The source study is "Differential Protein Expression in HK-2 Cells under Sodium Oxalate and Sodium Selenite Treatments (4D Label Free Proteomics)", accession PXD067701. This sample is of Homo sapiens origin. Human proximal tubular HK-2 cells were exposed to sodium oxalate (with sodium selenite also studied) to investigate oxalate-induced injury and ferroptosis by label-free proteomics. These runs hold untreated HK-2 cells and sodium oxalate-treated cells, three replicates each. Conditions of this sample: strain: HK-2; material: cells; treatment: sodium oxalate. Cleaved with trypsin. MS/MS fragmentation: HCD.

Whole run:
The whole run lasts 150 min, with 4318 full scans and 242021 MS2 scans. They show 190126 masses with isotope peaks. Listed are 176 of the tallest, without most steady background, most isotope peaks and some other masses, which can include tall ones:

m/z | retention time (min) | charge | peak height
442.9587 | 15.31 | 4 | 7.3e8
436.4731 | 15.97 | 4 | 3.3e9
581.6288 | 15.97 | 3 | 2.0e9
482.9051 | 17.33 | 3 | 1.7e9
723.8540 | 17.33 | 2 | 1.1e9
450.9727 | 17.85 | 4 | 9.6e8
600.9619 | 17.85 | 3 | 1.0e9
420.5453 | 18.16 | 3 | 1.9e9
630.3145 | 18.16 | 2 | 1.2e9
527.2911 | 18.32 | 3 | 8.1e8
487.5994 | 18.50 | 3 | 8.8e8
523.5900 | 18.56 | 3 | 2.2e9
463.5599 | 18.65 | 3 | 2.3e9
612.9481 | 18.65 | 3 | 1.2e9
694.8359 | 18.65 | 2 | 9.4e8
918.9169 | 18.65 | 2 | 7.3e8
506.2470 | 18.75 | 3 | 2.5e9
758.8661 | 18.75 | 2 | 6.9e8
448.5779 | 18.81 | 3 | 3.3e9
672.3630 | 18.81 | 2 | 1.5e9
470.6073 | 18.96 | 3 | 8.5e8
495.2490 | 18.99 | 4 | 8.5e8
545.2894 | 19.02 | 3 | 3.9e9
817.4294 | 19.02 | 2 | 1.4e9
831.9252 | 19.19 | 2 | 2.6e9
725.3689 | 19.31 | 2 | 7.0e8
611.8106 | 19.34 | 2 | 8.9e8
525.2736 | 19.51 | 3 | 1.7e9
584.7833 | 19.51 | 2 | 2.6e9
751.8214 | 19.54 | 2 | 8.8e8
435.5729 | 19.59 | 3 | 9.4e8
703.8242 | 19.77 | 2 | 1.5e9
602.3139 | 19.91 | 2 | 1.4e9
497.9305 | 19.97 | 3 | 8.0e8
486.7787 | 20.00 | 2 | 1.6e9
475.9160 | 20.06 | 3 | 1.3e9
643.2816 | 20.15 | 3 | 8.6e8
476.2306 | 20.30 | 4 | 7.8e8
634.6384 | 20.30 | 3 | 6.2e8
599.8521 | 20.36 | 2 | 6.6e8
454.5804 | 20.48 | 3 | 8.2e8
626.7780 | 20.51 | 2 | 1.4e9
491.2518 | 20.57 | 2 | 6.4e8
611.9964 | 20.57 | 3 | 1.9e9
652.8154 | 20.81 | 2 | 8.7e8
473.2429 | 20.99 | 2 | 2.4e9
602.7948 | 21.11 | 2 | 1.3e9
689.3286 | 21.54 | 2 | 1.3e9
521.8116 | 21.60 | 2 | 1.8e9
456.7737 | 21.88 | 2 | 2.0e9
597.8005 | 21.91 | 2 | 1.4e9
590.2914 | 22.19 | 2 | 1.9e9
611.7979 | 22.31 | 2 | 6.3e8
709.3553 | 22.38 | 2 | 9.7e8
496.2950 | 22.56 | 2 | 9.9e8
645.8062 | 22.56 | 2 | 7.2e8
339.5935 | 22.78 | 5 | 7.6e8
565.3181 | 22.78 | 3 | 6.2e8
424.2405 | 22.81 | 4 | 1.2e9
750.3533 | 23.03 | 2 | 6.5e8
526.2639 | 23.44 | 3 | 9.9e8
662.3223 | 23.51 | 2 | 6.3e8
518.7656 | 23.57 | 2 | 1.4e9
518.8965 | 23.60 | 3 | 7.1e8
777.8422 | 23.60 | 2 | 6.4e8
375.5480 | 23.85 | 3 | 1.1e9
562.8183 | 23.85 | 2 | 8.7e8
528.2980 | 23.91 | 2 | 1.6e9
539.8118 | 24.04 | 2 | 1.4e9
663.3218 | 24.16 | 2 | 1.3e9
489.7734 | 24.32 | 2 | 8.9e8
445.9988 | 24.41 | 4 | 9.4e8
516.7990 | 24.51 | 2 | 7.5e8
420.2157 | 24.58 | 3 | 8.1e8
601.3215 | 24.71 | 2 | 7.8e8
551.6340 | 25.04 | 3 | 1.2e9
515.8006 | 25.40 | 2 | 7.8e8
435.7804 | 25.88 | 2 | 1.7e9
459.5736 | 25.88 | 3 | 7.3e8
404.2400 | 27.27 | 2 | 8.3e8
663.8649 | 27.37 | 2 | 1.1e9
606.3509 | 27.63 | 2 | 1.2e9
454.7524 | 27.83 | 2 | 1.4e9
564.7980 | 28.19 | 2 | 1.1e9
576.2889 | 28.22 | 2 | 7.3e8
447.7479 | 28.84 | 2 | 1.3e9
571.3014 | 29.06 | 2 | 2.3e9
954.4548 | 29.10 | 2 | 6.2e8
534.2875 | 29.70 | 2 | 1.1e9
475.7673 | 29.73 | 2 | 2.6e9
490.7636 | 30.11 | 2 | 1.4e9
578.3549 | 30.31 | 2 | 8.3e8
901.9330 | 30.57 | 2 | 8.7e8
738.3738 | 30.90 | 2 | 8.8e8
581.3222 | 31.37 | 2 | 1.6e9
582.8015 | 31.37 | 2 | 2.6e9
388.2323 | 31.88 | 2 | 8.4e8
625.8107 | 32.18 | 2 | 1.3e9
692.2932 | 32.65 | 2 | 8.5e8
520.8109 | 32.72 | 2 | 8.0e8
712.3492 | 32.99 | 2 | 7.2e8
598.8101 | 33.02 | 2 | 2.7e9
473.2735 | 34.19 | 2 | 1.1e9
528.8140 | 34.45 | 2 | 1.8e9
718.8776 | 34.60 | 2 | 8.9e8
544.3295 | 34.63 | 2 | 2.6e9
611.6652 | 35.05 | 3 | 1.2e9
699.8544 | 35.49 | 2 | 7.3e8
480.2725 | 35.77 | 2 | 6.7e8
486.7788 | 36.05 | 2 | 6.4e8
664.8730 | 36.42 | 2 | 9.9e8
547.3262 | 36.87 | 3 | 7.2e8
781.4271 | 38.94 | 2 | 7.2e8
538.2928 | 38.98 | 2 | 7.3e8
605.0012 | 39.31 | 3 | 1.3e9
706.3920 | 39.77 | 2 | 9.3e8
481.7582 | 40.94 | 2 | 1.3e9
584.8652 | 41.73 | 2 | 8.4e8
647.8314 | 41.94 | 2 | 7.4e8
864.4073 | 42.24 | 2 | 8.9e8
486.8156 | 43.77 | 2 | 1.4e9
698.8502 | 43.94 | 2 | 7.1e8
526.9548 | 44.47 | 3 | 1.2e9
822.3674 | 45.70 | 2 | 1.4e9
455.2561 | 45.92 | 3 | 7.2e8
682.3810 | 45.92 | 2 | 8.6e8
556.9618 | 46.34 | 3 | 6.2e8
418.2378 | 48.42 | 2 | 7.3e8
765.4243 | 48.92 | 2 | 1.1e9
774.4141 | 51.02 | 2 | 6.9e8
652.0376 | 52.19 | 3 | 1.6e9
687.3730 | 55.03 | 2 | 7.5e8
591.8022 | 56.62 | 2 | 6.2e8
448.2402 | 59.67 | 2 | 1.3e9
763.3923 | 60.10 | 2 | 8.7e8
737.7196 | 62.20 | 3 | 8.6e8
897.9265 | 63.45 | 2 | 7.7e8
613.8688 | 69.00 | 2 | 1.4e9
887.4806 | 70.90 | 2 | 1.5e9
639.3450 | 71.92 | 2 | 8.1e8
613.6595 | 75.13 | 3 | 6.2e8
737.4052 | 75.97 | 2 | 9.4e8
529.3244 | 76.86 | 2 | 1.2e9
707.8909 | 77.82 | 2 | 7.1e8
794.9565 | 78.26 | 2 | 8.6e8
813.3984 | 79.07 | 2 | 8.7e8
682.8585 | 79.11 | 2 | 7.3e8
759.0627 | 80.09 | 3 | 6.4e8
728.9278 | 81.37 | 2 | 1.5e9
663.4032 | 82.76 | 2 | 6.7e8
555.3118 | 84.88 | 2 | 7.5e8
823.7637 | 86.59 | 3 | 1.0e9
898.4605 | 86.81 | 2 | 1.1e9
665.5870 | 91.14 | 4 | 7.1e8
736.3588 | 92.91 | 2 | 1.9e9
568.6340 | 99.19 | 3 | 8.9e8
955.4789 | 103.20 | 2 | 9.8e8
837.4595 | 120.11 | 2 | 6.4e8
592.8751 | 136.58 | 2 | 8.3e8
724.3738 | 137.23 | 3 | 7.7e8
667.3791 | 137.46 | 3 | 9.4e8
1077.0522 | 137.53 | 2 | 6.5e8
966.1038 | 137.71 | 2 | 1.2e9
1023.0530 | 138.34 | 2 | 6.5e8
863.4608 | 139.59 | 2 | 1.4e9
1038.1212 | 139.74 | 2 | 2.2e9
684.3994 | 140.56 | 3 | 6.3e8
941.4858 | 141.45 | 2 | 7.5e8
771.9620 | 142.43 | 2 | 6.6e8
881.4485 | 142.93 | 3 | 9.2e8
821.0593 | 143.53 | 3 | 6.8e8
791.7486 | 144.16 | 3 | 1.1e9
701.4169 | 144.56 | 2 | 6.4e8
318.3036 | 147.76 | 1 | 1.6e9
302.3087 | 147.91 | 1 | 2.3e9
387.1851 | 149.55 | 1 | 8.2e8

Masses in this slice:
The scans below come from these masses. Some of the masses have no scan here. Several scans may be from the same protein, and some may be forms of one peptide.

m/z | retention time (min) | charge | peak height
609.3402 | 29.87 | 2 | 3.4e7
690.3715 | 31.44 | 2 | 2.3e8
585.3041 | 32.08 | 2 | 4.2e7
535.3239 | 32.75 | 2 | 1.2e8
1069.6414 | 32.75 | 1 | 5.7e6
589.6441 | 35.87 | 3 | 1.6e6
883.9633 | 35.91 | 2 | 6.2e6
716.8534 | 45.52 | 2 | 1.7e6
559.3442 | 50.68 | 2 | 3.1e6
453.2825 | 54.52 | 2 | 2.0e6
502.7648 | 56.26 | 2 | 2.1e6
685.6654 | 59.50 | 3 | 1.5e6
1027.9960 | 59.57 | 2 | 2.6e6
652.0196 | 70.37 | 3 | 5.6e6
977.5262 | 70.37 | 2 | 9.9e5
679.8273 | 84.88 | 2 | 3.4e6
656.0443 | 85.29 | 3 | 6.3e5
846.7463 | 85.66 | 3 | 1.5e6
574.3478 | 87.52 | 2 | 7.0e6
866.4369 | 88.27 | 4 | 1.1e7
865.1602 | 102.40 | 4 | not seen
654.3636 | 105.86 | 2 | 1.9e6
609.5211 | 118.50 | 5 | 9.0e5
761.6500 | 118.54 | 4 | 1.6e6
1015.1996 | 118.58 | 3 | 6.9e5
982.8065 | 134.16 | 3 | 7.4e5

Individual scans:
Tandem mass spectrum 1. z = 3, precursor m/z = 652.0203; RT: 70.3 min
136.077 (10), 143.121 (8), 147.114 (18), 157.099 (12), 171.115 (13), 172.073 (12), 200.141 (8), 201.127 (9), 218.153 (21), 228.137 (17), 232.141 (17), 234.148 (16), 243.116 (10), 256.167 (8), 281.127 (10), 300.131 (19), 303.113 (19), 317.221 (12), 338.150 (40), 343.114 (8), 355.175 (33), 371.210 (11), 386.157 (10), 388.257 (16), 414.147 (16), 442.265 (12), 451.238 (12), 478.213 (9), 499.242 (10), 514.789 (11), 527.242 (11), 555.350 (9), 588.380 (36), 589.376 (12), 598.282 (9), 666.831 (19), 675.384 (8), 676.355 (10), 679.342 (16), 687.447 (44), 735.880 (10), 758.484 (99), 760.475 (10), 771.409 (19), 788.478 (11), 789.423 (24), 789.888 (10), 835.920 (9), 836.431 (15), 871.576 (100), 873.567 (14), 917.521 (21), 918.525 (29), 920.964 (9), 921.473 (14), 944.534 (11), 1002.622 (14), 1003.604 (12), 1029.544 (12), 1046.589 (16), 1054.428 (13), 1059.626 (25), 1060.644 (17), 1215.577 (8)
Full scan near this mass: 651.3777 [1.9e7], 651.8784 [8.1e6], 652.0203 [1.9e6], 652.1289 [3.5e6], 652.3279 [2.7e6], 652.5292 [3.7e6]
Fragment annotation:
232.141 → y2
836.431 → y7
1215.577 → y10
679.342 → y12^2
735.880 → y13^2
771.409 → y14^2
835.920 → y15^2
920.964 → y17^2
171.115 → b2
143.121 → a2
921.473 → y17^2 13C
Proposed sequence: LGLEALAANHQQLFTDGR
Estimated confidence: probable, 90%

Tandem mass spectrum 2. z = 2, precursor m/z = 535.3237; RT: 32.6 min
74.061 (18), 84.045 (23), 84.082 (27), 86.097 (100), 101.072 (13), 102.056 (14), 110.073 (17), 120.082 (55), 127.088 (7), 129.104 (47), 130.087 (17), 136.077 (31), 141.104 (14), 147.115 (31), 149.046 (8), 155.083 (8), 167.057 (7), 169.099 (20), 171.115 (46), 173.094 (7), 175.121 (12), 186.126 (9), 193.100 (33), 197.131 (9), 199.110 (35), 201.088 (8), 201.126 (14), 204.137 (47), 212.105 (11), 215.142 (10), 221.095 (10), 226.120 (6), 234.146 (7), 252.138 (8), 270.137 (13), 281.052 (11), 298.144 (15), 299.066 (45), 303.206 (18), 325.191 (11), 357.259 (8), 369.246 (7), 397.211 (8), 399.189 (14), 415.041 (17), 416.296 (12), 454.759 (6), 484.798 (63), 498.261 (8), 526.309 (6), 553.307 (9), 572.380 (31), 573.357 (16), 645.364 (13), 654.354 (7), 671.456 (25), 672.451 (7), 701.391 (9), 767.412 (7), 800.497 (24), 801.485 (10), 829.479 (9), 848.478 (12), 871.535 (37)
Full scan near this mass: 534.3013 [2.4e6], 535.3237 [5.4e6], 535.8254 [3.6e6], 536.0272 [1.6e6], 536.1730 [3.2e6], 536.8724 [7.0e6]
Fragment annotation:
147.115 → y1
204.137 → y2
303.206 → y3
416.296 → y4
572.380 → y6
671.456 → y7
800.497 → y8
871.535 → y9
484.798 → y10^2
199.110 → b2
399.189 → b4
498.261 → b5
654.354 → b7
129.104 → y1-H2O
130.087 → y1-NH3
186.126 → y2-H2O
252.138 → b3-H2O
74.061 → a1
171.115 → a2
141.104 → internal PA-CO
169.099 → internal PA
173.094 → internal AE-CO
201.088 → internal AE
298.144 → internal PAE
397.211 → internal PAEV
553.307 → internal PAEVGV
84.045 → imm(E-H2O)
84.082 → imm(K-NH3)
86.097 → imm(L/I)
102.056 → imm(E)
Proposed sequence: TPAEVGVLVGK
Estimated confidence: confident, 99%

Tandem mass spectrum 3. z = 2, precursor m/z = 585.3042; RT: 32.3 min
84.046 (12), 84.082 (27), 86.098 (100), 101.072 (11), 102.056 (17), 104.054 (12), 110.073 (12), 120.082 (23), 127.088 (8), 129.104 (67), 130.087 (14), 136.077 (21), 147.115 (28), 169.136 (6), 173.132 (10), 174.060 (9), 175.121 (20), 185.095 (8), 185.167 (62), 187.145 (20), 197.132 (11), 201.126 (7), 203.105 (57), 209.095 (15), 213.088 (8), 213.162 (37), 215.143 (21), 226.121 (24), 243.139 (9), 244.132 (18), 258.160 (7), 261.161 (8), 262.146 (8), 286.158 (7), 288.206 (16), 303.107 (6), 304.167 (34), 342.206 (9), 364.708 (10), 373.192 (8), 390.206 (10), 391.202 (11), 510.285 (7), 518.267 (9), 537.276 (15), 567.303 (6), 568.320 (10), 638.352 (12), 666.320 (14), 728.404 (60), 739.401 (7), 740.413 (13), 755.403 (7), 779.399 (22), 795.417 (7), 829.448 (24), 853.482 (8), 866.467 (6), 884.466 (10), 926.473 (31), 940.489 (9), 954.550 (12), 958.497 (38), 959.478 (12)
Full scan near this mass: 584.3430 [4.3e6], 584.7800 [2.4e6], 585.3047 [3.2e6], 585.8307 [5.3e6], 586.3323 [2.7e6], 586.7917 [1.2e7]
Fragment annotation:
147.115 → y1
779.399 → y7
390.206 → y7^2
926.473 → y8
244.132 → b2
391.202 → b3
129.104 → y1-H2O
130.087 → y1-NH3
226.121 → b2-H2O
373.192 → b3-H2O
84.046 → imm(E-H2O)
84.082 → imm(K-NH3)
102.056 → imm(E)
120.082 → imm(F)
Proposed sequence: KDFFPETGTK
Estimated confidence: unlikely, 35%
Lower-ranked matches: something else - likely, 65%

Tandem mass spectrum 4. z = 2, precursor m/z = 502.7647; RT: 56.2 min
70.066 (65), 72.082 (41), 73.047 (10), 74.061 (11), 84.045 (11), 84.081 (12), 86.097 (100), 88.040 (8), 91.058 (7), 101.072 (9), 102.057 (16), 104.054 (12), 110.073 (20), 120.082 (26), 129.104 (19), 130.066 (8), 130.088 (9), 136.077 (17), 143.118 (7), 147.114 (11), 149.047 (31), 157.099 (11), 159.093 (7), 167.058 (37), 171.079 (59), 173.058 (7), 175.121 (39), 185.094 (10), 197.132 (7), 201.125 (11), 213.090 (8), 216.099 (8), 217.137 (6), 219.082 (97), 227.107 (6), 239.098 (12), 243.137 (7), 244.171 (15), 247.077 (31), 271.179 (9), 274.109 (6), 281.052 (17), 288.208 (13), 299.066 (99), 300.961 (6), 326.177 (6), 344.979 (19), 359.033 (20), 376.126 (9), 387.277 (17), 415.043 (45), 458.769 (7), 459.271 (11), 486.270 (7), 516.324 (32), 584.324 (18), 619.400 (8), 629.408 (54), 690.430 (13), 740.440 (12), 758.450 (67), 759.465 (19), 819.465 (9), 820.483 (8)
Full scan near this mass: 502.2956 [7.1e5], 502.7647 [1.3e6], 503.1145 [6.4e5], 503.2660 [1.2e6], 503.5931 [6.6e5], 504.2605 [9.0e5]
Fragment annotation:
175.121 → y1
288.208 → y2
387.277 → y3
516.324 → y4
629.408 → y5
758.450 → y6
247.077 → b2
376.126 → b3
271.179 → y2-NH3
740.440 → y6-H2O
88.040 → a1
219.082 → a2
72.082 → imm(V)
84.045 → imm(E-H2O)
86.097 → imm(L/I)
102.057 → imm(E)
104.054 → imm(M)
Proposed sequence: DMELEVLR
Estimated confidence: confident, 99%

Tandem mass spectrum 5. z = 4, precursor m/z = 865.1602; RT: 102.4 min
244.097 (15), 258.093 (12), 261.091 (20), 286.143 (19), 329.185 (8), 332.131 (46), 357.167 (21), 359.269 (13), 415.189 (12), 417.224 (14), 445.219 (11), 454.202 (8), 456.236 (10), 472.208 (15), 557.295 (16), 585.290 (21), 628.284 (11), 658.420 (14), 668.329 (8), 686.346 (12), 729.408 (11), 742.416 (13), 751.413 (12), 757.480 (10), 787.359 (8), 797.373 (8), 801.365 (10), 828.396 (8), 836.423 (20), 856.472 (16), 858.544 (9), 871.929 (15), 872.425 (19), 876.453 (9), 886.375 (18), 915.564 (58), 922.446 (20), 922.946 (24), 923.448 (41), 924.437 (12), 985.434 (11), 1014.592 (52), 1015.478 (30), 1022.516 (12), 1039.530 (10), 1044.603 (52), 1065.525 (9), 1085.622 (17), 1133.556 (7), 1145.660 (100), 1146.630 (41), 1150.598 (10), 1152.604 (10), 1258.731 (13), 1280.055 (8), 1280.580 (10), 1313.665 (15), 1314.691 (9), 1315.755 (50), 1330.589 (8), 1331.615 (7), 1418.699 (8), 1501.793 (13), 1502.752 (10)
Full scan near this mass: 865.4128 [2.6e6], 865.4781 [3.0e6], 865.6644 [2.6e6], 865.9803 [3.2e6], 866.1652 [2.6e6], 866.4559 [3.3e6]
Fragment annotation: nothing assigned
Proposed sequence: unknown

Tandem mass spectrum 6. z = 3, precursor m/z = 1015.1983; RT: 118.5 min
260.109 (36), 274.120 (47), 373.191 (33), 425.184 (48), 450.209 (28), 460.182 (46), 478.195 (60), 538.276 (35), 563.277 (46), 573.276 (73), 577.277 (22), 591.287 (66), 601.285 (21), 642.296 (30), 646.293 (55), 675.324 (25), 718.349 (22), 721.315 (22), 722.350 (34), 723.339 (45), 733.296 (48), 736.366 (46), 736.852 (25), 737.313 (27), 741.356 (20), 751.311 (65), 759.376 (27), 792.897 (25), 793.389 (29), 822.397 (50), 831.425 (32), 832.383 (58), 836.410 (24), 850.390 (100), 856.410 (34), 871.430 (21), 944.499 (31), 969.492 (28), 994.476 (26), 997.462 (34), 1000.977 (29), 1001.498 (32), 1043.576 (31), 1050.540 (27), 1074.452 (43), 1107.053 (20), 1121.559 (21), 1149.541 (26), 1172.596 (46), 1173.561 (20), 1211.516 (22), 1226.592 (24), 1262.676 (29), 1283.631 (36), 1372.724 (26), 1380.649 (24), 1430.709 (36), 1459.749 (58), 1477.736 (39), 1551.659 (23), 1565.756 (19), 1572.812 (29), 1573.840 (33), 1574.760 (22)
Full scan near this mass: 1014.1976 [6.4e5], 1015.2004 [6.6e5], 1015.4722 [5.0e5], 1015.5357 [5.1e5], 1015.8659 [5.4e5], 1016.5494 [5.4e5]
Fragment annotation:
718.349 → y6
831.425 → y7
944.499 → y8
1043.576 → y9
1172.596 → y10
1372.724 → y12
1459.749 → y13
1572.812 → y14
1226.592 → y21^2
792.897 → b13^2
836.410 → b14^2
1000.977 → b17^2
1050.540 → b18^2
1107.053 → b19^2
1149.541 → y20-NH3^2
Proposed sequence: LIDHLHNC[+57.0215]PSFHLSSIEVLILDEADR
Estimated confidence: probable, 90%

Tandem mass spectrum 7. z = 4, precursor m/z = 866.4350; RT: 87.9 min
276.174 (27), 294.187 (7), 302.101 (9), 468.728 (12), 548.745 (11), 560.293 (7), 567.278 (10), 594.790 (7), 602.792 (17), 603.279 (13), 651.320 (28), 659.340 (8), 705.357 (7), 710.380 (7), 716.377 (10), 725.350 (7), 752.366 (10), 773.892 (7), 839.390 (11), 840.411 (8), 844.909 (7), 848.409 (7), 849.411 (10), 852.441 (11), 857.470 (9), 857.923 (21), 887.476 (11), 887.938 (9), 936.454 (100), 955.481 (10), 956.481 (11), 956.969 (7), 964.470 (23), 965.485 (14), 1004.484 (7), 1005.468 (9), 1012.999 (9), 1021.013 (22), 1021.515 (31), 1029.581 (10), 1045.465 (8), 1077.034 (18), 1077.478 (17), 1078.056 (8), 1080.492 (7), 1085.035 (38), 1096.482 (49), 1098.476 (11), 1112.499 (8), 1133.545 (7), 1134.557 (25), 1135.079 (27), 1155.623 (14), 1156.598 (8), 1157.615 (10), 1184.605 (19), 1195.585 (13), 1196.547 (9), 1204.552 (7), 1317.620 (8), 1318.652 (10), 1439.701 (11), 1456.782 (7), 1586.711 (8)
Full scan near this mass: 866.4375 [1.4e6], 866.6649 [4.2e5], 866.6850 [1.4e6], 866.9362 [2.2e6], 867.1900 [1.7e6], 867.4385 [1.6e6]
Fragment annotation: nothing assigned
Proposed sequence: no confident match

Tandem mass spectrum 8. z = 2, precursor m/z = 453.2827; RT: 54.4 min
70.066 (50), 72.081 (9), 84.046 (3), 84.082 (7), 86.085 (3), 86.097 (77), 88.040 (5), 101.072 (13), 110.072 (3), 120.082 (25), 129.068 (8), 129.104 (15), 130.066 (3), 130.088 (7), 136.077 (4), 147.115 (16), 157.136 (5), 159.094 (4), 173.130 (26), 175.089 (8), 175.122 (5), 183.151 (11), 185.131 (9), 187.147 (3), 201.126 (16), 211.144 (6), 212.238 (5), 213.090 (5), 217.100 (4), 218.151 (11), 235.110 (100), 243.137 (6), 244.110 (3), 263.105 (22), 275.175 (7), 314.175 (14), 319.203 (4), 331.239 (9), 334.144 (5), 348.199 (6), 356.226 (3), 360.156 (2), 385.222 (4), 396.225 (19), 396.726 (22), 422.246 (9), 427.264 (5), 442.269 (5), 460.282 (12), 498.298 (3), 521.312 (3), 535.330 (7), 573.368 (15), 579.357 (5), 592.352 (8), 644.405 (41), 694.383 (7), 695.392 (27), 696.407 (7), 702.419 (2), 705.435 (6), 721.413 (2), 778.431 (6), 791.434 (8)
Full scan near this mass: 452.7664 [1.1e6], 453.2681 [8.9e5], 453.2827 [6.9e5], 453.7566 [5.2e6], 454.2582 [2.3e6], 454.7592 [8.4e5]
Fragment annotation:
147.115 → y1
275.175 → y2
422.246 → y3
521.312 → y4
592.352 → y5
705.435 → y6
201.126 → b2
129.104 → y1-H2O
130.088 → y1-NH3
173.130 → a2
72.081 → imm(V)
84.046 → imm(Q-NH3)
84.082 → imm(K-NH3)
86.097 → imm(L/I)
101.072 → imm(Q)
120.082 → imm(F)
Proposed sequence: SLIAVFQK
Estimated confidence: probable, 90%

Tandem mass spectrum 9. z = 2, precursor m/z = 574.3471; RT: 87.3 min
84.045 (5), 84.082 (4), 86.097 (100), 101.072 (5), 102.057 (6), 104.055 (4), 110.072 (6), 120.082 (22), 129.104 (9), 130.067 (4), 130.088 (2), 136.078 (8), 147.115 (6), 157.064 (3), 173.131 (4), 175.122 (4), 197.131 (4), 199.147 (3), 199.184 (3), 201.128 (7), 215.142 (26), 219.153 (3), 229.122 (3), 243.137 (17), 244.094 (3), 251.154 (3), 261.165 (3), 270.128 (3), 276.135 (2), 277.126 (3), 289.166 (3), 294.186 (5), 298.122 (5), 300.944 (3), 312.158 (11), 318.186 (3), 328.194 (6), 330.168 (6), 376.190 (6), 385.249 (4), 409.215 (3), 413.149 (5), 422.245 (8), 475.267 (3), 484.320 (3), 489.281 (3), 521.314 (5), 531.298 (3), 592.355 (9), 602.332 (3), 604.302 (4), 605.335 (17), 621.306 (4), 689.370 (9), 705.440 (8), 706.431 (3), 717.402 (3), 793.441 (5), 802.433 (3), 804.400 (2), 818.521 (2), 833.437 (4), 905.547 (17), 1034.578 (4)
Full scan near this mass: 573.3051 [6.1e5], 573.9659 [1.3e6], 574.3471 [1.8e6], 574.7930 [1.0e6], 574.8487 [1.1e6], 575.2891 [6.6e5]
Against scan 8, this peptide measures about 242.13 Da heavier. The peaks in common include scan 8's y1, y3, y4, y5 and y6.
Fragment annotation:
147.115 → y1
422.245 → y3
521.314 → y4
592.355 → y5
705.440 → y6
818.521 → y7
905.547 → y8
243.137 → b2
330.168 → b3
129.104 → y1-H2O
130.088 → y1-NH3
312.158 → b3-H2O
215.142 → a2
173.131 → internal SL-CO
201.128 → internal SL
276.135 → internal FQ
318.186 → internal AVF
385.249 → internal SLIA
84.045 → imm(E-H2O)
84.082 → imm(K-NH3)
86.097 → imm(L/I)
101.072 → imm(Q)
102.057 → imm(E)
120.082 → imm(F)
Proposed sequence: IESLIAVFQK
Estimated confidence: confident, 98%

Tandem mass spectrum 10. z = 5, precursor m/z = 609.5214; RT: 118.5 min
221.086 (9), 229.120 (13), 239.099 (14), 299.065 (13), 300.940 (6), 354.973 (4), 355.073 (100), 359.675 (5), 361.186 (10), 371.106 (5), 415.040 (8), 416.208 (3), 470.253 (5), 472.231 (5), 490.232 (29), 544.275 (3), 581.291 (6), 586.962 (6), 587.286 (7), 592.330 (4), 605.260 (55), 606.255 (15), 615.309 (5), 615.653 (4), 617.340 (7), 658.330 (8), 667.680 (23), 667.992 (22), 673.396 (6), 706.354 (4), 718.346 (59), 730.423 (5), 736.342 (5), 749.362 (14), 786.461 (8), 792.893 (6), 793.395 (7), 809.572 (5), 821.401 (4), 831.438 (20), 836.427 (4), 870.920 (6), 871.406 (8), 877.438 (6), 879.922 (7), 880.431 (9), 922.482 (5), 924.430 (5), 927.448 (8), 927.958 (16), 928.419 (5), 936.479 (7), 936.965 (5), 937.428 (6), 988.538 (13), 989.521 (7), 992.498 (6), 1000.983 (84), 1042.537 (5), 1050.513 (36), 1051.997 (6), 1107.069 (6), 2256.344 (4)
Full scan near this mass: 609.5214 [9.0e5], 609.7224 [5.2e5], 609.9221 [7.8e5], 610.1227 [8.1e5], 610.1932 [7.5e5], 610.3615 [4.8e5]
The same neutral mass as scan 6, in a different charge state and at about the same time. Recurring here: that scan's b13^2, b14^2, b17^2, b19^2, y6 and y7.
Fragment annotation:
361.186 → y3
490.232 → y4
605.260 → y5
718.346 → y6
359.675 → y6^2
831.438 → y7
416.208 → y7^2
736.342 → b12^2
792.893 → b13^2
836.427 → b14^2
879.922 → b15^2
586.962 → b15^3
936.479 → b16^2
1000.983 → b17^2
1050.513 → b18^2
1107.069 → b19^2
870.920 → b15-H2O^2
871.406 → b15-NH3^2
927.448 → b16-H2O^2
927.958 → b16-NH3^2
992.498 → b17-NH3^2
229.120 → internal ID
793.395 → b13^2 13C
880.431 → b15^2 13C
Proposed sequence: LIDHLHNC[+57.0215]PSFHLSSIEVLILDEADR
Estimated confidence: probable, 90%

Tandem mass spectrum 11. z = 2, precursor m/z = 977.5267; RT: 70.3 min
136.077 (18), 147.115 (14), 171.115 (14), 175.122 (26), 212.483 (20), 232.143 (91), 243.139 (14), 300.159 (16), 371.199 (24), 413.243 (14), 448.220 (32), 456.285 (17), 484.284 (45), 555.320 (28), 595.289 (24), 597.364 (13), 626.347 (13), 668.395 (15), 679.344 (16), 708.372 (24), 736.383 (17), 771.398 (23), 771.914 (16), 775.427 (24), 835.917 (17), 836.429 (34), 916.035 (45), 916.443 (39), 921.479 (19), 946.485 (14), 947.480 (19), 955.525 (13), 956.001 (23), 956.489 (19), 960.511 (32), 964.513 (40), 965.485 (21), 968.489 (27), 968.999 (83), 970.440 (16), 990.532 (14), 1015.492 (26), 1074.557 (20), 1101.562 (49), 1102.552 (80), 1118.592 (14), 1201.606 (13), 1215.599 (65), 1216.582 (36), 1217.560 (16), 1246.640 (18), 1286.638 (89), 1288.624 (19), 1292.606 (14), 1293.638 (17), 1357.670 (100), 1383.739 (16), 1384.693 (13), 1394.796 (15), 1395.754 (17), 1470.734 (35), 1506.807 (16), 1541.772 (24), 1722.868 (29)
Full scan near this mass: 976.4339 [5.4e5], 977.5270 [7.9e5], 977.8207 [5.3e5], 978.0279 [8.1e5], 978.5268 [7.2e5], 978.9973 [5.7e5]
Same neutral mass as scan 1, in a different charge state and at about the same time. The peaks in common include scan 1's b2, y2, y7, y10, y12^2, y14^2 and y15^2.
Fragment annotation:
175.122 → y1
232.143 → y2
448.220 → y4
595.289 → y5
708.372 → y6
836.429 → y7
1101.562 → y9
1215.599 → y10
1286.638 → y11
1357.670 → y12
679.344 → y12^2
1470.734 → y13
1541.772 → y14
771.398 → y14^2
835.917 → y15^2
171.115 → b2
413.243 → b4
484.284 → b5
597.364 → b6
668.395 → b7
990.532 → b10
1118.592 → b11
1246.640 → b12
1506.807 → b14
1722.868 → b16
946.485 → y8-H2O
947.480 → y8-NH3
456.285 → a5
968.489 → precursor-H2O^2
968.999 → precursor-NH3^2
300.159 → internal GLE
Proposed sequence: LGLEALAANHQQLFTDGR
Estimated confidence: confident, 99%

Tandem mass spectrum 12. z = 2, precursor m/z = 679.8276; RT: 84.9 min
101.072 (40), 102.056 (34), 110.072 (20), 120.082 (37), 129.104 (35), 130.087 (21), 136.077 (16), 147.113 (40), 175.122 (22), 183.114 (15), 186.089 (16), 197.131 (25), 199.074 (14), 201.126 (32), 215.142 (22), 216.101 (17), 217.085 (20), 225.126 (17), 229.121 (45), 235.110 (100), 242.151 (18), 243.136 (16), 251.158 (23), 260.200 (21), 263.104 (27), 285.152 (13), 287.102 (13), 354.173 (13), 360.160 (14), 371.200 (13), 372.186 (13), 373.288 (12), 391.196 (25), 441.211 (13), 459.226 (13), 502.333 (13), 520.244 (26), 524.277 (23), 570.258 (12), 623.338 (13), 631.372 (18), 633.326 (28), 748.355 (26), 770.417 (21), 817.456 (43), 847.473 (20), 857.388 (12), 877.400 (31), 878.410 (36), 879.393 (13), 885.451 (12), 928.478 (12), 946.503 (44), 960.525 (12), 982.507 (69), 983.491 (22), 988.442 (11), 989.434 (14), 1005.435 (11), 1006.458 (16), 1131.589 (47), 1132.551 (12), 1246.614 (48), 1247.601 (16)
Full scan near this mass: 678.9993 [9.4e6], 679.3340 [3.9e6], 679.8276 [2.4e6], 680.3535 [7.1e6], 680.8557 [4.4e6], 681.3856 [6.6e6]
Fragment annotation:
147.113 → y1
524.277 → y4
623.338 → y5
770.417 → y6
885.451 → y7
982.507 → y8
263.104 → b2
129.104 → y1-H2O
130.087 → y1-NH3
235.110 → a2
360.160 → internal PDF
459.226 → internal PDFV
102.056 → imm(E)
120.082 → imm(F)
Proposed sequence: DFNPDFVFTEK
Estimated confidence: confident, 99%

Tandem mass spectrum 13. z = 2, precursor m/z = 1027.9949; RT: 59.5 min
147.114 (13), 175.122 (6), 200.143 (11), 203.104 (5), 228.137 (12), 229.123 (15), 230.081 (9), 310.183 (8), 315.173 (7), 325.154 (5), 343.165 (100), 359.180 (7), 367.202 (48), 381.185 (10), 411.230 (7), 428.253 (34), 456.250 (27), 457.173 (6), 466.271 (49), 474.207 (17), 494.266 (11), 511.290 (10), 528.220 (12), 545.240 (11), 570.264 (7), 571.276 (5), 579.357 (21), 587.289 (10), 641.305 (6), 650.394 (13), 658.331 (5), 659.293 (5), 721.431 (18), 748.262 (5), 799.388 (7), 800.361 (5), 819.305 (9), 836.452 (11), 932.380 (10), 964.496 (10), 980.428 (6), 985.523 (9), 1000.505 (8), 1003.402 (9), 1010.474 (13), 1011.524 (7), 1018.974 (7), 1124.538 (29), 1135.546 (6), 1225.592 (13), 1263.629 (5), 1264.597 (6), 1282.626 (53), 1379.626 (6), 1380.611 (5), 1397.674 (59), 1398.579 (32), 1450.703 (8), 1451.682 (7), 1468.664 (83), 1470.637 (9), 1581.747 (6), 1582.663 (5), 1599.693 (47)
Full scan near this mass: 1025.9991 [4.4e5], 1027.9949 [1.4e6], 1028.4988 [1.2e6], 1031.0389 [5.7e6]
Fragment annotation:
147.114 → y1
310.183 → y2
367.202 → y3
466.271 → y4
579.357 → y5
650.394 → y6
721.431 → y7
836.452 → y8
1124.538 → y10
1225.592 → y11
1282.626 → y12
1397.674 → y13
1468.664 → y14
800.361 → y15^2
229.123 → b2
343.165 → b3
456.250 → b4
587.289 → b5
658.331 → b6
1264.597 → y12-H2O
1379.626 → y13-H2O
1380.611 → y13-NH3
1450.703 → y14-H2O
1451.682 → y14-NH3
1581.747 → y15-H2O
325.154 → b3-H2O
570.264 → b5-NH3
641.305 → b6-NH3
315.173 → a3
428.253 → a4
1018.974 → precursor-H2O^2
200.143 → internal NL-CO
228.137 → internal NL
230.081 → internal DN
359.180 → internal NLM
474.207 → internal DNLM
Proposed sequence: IDNLMADGTC[+57.0215]QDAAIVGYK
Estimated confidence: confident, 99%

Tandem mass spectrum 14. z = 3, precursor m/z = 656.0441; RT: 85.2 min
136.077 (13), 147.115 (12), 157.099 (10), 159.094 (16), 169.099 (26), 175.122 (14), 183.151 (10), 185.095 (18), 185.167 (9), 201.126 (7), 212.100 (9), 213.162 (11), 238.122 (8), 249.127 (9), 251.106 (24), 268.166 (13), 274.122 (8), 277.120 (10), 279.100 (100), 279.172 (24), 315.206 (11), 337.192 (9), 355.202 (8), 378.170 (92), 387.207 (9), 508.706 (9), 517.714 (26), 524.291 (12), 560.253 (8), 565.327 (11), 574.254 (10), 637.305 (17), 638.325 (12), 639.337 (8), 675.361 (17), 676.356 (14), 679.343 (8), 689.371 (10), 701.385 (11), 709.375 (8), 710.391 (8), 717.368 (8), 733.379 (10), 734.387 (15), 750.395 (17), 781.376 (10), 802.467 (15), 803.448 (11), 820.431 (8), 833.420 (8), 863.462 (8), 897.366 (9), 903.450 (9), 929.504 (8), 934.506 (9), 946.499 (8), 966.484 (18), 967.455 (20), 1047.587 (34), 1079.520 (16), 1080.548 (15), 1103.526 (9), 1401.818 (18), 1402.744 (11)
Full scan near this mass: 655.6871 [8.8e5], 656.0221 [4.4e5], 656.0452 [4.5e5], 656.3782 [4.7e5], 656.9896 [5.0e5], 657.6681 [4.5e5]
Fragment annotation:
147.115 → y1
315.206 → y3
709.375 → y6
355.202 → y6^2
1047.587 → y9
524.291 → y9^2
701.385 → y13^2
185.095 → b2
565.327 → b6
201.126 → y2-NH3
157.099 → a2
159.094 → imm(W)
Proposed sequence: SPIPAVPASVPLQAWHPAK
Estimated confidence: possible, 55%
Lower-ranked matches: something else - possible, 45%

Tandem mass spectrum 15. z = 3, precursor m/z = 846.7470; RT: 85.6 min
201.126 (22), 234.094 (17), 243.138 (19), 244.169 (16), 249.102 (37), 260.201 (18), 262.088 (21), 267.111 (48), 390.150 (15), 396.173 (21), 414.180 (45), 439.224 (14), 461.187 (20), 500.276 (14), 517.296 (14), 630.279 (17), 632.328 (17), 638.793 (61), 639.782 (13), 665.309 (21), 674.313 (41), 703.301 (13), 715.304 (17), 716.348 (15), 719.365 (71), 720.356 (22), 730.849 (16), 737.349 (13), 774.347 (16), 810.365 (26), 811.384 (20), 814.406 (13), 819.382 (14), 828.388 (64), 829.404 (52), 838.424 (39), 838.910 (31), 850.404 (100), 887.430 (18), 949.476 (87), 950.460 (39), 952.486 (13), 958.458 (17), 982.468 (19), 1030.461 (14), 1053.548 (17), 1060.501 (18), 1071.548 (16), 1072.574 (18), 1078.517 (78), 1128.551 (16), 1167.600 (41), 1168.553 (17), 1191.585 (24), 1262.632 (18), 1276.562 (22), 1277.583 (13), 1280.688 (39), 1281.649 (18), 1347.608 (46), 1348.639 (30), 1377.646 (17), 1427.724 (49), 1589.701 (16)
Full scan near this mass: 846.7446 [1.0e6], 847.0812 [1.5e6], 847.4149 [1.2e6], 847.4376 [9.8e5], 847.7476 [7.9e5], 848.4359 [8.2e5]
Fragment annotation:
260.201 → y2
517.296 → y4
632.328 → y5
719.365 → y6
850.404 → y7
949.476 → y8
1078.517 → y9
1191.585 → y10
1262.632 → y11
1377.646 → y12
262.088 → b2
390.150 → b3
461.187 → b4
1276.562 → b11
638.793 → b11^2
1347.608 → b12
674.313 → b12^2
730.849 → b13^2
1589.701 → b14
500.276 → y4-NH3
1060.501 → y9-H2O
737.349 → y13-NH3^2
1030.461 → b9-H2O
630.279 → b11-NH3^2
665.309 → b12-H2O^2
234.094 → a2
201.126 → internal SI
243.138 → internal LE
Proposed sequence: C[+57.0215]TQALYHSSIDALEVMSDQELK
Estimated confidence: confident, 99%

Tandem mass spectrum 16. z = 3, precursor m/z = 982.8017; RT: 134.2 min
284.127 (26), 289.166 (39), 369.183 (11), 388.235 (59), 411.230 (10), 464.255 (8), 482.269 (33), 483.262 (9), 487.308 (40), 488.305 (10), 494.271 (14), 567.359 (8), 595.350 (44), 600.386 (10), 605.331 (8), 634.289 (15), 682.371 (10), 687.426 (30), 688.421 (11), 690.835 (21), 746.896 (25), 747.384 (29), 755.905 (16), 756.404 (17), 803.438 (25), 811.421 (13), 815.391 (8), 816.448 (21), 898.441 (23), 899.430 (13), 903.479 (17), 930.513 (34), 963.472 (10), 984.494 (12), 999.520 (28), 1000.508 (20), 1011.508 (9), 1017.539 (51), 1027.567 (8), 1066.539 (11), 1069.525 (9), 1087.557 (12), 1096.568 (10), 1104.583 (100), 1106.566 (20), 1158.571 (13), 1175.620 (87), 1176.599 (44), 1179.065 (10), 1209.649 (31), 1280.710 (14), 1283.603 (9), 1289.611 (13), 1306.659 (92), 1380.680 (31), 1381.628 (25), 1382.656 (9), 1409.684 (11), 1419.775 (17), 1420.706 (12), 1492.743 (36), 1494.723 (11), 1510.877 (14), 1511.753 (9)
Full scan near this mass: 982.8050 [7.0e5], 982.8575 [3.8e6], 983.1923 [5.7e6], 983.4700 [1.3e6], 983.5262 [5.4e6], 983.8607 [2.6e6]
Fragment annotation:
747.384 → y7
903.479 → y9
1066.539 → y10
1283.603 → y12
690.835 → y13^2
Proposed sequence: QESFFHWAFGVTEPGC[+57.0215]YGVIDVDTGK
Estimated confidence: possible, 60%
Lower-ranked matches: something else - possible, 40%

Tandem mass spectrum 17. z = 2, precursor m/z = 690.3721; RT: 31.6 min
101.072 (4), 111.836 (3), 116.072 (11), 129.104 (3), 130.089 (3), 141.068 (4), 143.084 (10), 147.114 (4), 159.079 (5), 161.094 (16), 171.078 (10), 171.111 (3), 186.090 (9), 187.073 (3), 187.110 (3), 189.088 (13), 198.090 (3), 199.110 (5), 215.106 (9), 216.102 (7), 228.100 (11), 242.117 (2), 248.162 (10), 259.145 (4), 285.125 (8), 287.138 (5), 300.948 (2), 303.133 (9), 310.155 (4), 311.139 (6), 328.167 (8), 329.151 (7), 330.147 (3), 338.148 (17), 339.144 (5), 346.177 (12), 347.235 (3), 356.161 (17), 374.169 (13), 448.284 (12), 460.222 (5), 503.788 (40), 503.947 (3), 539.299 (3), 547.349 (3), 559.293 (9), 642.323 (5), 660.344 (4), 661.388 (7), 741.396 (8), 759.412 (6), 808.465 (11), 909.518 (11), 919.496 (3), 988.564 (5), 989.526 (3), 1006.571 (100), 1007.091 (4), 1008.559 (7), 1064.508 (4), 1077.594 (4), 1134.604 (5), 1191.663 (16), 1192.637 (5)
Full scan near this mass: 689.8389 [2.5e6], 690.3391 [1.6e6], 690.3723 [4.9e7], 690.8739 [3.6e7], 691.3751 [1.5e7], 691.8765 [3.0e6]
Fragment annotation:
147.114 → y1
248.162 → y2
347.235 → y3
448.284 → y4
547.349 → y5
661.388 → y6
808.465 → y7
909.518 → y8
1006.571 → y9
503.788 → y9^2
1077.594 → y10
539.299 → y10^2
1134.604 → y11
1191.663 → y12
189.088 → b2
303.133 → b4
374.169 → b5
129.104 → y1-H2O
130.089 → y1-NH3
988.564 → y9-H2O
989.526 → y9-NH3
559.293 → y11-NH3^2
171.078 → b2-H2O
228.100 → b3-H2O
285.125 → b4-H2O
356.161 → b5-H2O
161.094 → a2
346.177 → a5
141.068 → internal TG-H2O
159.079 → internal TG
186.090 → internal GGA
198.090 → internal TGG-H2O
199.110 → internal PT
216.102 → internal TGG
287.138 → internal TGGA
460.222 → internal PTFN
660.344 → internal PTFNVT
Proposed sequence: STGGAPTFNVTVTK
Estimated confidence: confident, 99%

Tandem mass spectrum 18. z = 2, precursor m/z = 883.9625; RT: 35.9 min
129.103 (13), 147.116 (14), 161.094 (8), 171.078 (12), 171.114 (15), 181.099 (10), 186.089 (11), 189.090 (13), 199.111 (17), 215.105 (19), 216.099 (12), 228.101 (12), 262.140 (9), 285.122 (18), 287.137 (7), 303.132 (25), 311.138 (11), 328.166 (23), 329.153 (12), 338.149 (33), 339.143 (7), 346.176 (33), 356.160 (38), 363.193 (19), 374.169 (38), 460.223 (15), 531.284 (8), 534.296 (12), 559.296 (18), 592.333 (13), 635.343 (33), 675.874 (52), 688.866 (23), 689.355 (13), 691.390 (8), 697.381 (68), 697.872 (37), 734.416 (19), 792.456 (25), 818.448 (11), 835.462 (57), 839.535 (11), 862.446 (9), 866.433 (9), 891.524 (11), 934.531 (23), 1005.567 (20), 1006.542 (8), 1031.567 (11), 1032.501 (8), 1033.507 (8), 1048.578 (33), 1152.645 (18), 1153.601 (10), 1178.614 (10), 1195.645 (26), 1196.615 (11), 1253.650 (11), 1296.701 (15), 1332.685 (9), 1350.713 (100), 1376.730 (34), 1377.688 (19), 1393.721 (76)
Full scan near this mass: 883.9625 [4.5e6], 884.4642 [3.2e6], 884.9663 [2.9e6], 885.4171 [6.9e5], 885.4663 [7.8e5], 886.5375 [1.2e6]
Relative to scan 17, the neutral mass is about 387.18 Da heavier. Shared peaks include that scan's b2, b4, b5 and y1. Shifted by that mass: scan 17's y2 to 635.343 (y5 here), y3 to 734.416 (y6 here), y4 to 835.462 (y7 here), y5 to 934.531 (y8 here), y6 to 1048.578 (y9 here).
Fragment annotation:
147.116 → y1
262.140 → y2
363.193 → y3
534.296 → y4
635.343 → y5
734.416 → y6
835.462 → y7
934.531 → y8
1048.578 → y9
1195.645 → y10
1296.701 → y11
697.381 → y12^2
189.090 → b2
303.132 → b4
374.169 → b5
1033.507 → b11
129.103 → y1-H2O
818.448 → y7-NH3
1031.567 → y9-NH3
1178.614 → y10-NH3
1376.730 → y12-NH3
688.866 → y12-NH3^2
171.078 → b2-H2O
228.101 → b3-H2O
285.122 → b4-H2O
356.160 → b5-H2O
161.094 → a2
346.176 → a5
171.114 → internal PT-CO
181.099 → internal PT-H2O
186.089 → internal GGA
199.111 → internal PT
216.099 → internal TGG
287.137 → internal TGGA
460.223 → internal PTFN
559.296 → internal PTFNV
Proposed sequence: STGGAPTFNVTVTK[+43.0058]TDK
Estimated confidence: probable, 90%

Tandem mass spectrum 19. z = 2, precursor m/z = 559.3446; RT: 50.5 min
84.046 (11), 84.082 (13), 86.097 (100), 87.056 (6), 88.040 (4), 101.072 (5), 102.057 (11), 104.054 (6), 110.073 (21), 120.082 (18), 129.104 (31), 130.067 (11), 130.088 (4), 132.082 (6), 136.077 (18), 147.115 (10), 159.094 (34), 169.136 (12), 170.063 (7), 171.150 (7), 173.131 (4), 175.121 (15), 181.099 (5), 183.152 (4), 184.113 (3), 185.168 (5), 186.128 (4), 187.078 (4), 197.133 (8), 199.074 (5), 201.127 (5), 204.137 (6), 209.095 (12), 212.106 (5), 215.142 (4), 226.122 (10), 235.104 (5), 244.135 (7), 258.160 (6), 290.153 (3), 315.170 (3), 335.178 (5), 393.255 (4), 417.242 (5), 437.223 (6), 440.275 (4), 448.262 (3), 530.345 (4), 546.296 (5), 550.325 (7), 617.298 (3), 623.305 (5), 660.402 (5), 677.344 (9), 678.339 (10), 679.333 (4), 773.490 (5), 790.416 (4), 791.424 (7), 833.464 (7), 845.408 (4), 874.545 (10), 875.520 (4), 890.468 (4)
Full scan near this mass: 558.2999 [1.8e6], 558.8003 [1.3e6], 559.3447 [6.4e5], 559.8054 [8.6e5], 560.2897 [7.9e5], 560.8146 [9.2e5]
Fragment annotation:
147.115 → y1
204.137 → y2
335.178 → y3
448.262 → y4
660.402 → y6
773.490 → y7
874.545 → y8
244.135 → b2
129.104 → y1-H2O
130.088 → y1-NH3
226.122 → b2-H2O
88.040 → a1
550.325 → precursor-H2O^2
84.082 → imm(K-NH3)
86.097 → imm(L/I)
104.054 → imm(M)
Proposed sequence: DKTLVLLMGK
Estimated confidence: probable, 90%

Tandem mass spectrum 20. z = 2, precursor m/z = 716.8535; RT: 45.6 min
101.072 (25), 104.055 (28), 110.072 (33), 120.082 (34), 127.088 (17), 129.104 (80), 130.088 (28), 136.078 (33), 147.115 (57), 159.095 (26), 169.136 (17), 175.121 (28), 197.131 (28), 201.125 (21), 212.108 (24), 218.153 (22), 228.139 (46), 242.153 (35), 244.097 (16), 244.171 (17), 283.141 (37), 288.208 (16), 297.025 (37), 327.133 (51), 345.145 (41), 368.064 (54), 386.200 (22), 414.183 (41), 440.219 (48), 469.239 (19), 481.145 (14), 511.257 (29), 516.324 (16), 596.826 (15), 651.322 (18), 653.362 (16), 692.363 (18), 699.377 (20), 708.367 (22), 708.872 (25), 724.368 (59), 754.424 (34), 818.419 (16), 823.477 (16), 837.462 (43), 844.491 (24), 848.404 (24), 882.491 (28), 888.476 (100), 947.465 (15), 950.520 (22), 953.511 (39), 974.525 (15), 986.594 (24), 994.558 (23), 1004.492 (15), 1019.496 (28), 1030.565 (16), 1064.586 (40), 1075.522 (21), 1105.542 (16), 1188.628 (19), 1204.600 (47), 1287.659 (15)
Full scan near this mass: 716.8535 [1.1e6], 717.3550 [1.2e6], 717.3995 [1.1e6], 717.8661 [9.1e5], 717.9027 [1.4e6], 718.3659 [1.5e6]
Fragment annotation:
147.115 → y1
692.363 → y6
888.476 → y8
1019.496 → y9
1204.600 → y11
651.322 → y12^2
414.183 → b4
129.104 → y1-H2O
130.088 → y1-NH3
104.055 → imm(M)
Proposed sequence: MPNAMPVSELTDK
Estimated confidence: likely, 80%
Lower-ranked matches: something else - unlikely, 20%

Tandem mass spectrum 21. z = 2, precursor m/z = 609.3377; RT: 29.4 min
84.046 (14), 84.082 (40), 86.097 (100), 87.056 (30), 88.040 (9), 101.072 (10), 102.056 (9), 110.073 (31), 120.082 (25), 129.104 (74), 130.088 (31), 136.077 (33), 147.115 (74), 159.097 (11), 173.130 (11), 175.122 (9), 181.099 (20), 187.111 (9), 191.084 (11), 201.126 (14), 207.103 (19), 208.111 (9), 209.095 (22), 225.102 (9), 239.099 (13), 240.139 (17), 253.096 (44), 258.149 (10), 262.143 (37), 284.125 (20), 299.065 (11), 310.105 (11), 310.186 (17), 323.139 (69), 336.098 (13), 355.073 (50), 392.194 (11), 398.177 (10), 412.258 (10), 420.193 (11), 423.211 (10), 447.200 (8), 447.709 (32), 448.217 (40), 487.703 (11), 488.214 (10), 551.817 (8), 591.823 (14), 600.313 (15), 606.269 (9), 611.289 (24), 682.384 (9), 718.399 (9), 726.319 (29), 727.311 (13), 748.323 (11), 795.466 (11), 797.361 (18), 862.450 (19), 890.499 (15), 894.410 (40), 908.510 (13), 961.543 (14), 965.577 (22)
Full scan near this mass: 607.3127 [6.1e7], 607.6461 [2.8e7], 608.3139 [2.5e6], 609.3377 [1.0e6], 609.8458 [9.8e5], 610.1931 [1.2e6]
Fragment annotation:
147.115 → y1
682.384 → y6
795.466 → y7
965.577 → y9
551.817 → y10^2
253.096 → b2
129.104 → y1-H2O
130.088 → y1-NH3
88.040 → a1
225.102 → a2
84.082 → imm(K-NH3)
86.097 → imm(L/I)
110.073 → imm(H)
136.077 → imm(Y)
Proposed sequence: DHGLLTTVAYK
Estimated confidence: confident, 99%

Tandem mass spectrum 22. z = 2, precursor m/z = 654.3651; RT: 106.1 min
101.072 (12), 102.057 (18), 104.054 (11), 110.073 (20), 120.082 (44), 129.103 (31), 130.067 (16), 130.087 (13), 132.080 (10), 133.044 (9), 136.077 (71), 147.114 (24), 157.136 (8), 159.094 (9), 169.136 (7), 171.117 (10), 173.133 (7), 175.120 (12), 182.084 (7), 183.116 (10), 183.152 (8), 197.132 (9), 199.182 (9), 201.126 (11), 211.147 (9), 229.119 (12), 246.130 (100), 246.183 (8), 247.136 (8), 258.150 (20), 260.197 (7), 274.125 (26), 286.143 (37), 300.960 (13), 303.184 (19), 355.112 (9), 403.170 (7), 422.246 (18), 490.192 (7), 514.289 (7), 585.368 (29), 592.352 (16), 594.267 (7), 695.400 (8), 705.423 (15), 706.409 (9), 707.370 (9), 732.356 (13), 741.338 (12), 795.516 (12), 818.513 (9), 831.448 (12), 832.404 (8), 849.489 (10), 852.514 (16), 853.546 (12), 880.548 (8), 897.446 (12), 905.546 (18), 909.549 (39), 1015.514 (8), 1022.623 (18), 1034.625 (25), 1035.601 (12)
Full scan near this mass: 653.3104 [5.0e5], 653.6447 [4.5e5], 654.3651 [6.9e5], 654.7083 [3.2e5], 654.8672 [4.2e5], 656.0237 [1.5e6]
Compared with scan 9, the neutral mass is about 160.04 Da heavier. The peaks in common include that scan's y1, y3, y5, y7 and y8. Moved by the same mass: scan 9's b2 to 403.170 (b3 here), b3 to 490.192 (b4 here).
Fragment annotation:
147.114 → y1
422.246 → y3
592.352 → y5
705.423 → y6
818.513 → y7
905.546 → y8
274.125 → b2
403.170 → b3
490.192 → b4
129.103 → y1-H2O
130.087 → y1-NH3
258.150 → y2-NH3
133.044 → a1
246.130 → a2
101.072 → imm(Q)
102.057 → imm(E)
120.082 → imm(F)
Proposed sequence: C[+57.0215]IESLIAVFQK
Estimated confidence: confident, 99%

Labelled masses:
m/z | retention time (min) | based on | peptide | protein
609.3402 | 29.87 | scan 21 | DHGLLTTVAYK | GK3 (or a close relative)
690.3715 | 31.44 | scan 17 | STGGAPTFNVTVTK | PFN1
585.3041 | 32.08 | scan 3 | KDFFPETGTK (only a guess) | YARS2, if the peptide is right
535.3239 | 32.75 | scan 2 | TPAEVGVLVGK | PFN1
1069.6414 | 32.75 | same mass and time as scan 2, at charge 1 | TPAEVGVLVGK | PFN1
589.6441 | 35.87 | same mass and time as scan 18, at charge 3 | STGGAPTFNVTVTK[+43.0058]TDK | PFN1
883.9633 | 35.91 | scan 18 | STGGAPTFNVTVTK[+43.0058]TDK | PFN1
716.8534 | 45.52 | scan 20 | MPNAMPVSELTDK (uncertain) | ARF5, if the peptide is right
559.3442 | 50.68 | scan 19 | DKTLVLLMGK | PFN1
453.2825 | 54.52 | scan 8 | SLIAVFQK | S100A11
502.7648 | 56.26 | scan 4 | DMELEVLR | PEPD
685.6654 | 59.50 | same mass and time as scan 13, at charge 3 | IDNLMADGTC[+57.0215]QDAAIVGYK | PFN1
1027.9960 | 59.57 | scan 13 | IDNLMADGTC[+57.0215]QDAAIVGYK | PFN1
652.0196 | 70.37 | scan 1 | LGLEALAANHQQLFTDGR | YARS2
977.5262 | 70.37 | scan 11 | LGLEALAANHQQLFTDGR | YARS2
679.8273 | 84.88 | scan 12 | DFNPDFVFTEK | DDX27
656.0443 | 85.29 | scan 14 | SPIPAVPASVPLQAWHPAK (uncertain) | SPAG1, if the peptide is right
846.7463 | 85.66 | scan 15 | C[+57.0215]TQALYHSSIDALEVMSDQELK | YARS2
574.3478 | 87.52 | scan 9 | IESLIAVFQK | S100A11
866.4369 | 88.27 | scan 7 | unlabelled | -
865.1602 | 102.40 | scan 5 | unlabelled | -
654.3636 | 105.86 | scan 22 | C[+57.0215]IESLIAVFQK | S100A11
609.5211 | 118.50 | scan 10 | LIDHLHNC[+57.0215]PSFHLSSIEVLILDEADR | DDX27
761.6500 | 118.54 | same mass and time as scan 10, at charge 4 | LIDHLHNC[+57.0215]PSFHLSSIEVLILDEADR | DDX27
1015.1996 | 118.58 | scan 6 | LIDHLHNC[+57.0215]PSFHLSSIEVLILDEADR | DDX27
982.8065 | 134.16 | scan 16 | QESFFHWAFGVTEPGC[+57.0215]YGVIDVDTGK (uncertain) | PEPD, if the peptide is right

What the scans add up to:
- Scans 1, 11 and 15: 2 peptides of Tyrosine--tRNA ligase, mitochondrial (YARS2, Q9Y2Z4). These scans cover residues 146-163 and 369-390 of its 477 residues. Scan 3 may belong here too.
- Scans 2, 13, 17, 18 and 19: 5 peptides of Profilin-1 (PFN1, P07737). These scans cover residues 8-26, 44-54 and 92-116 of its 140 residues.
- Scans 6, 10 and 12: 2 peptides of Probable ATP-dependent RNA helicase DDX27 (DDX27, Q96GQ7). These scans cover residues 50-60 and 319-344 of its 765 residues.
- Scans 8, 9 and 22: 3 peptides of Protein S100-A11 (S100A11, P31949). These scans cover residues 13-23 of its 105 residues.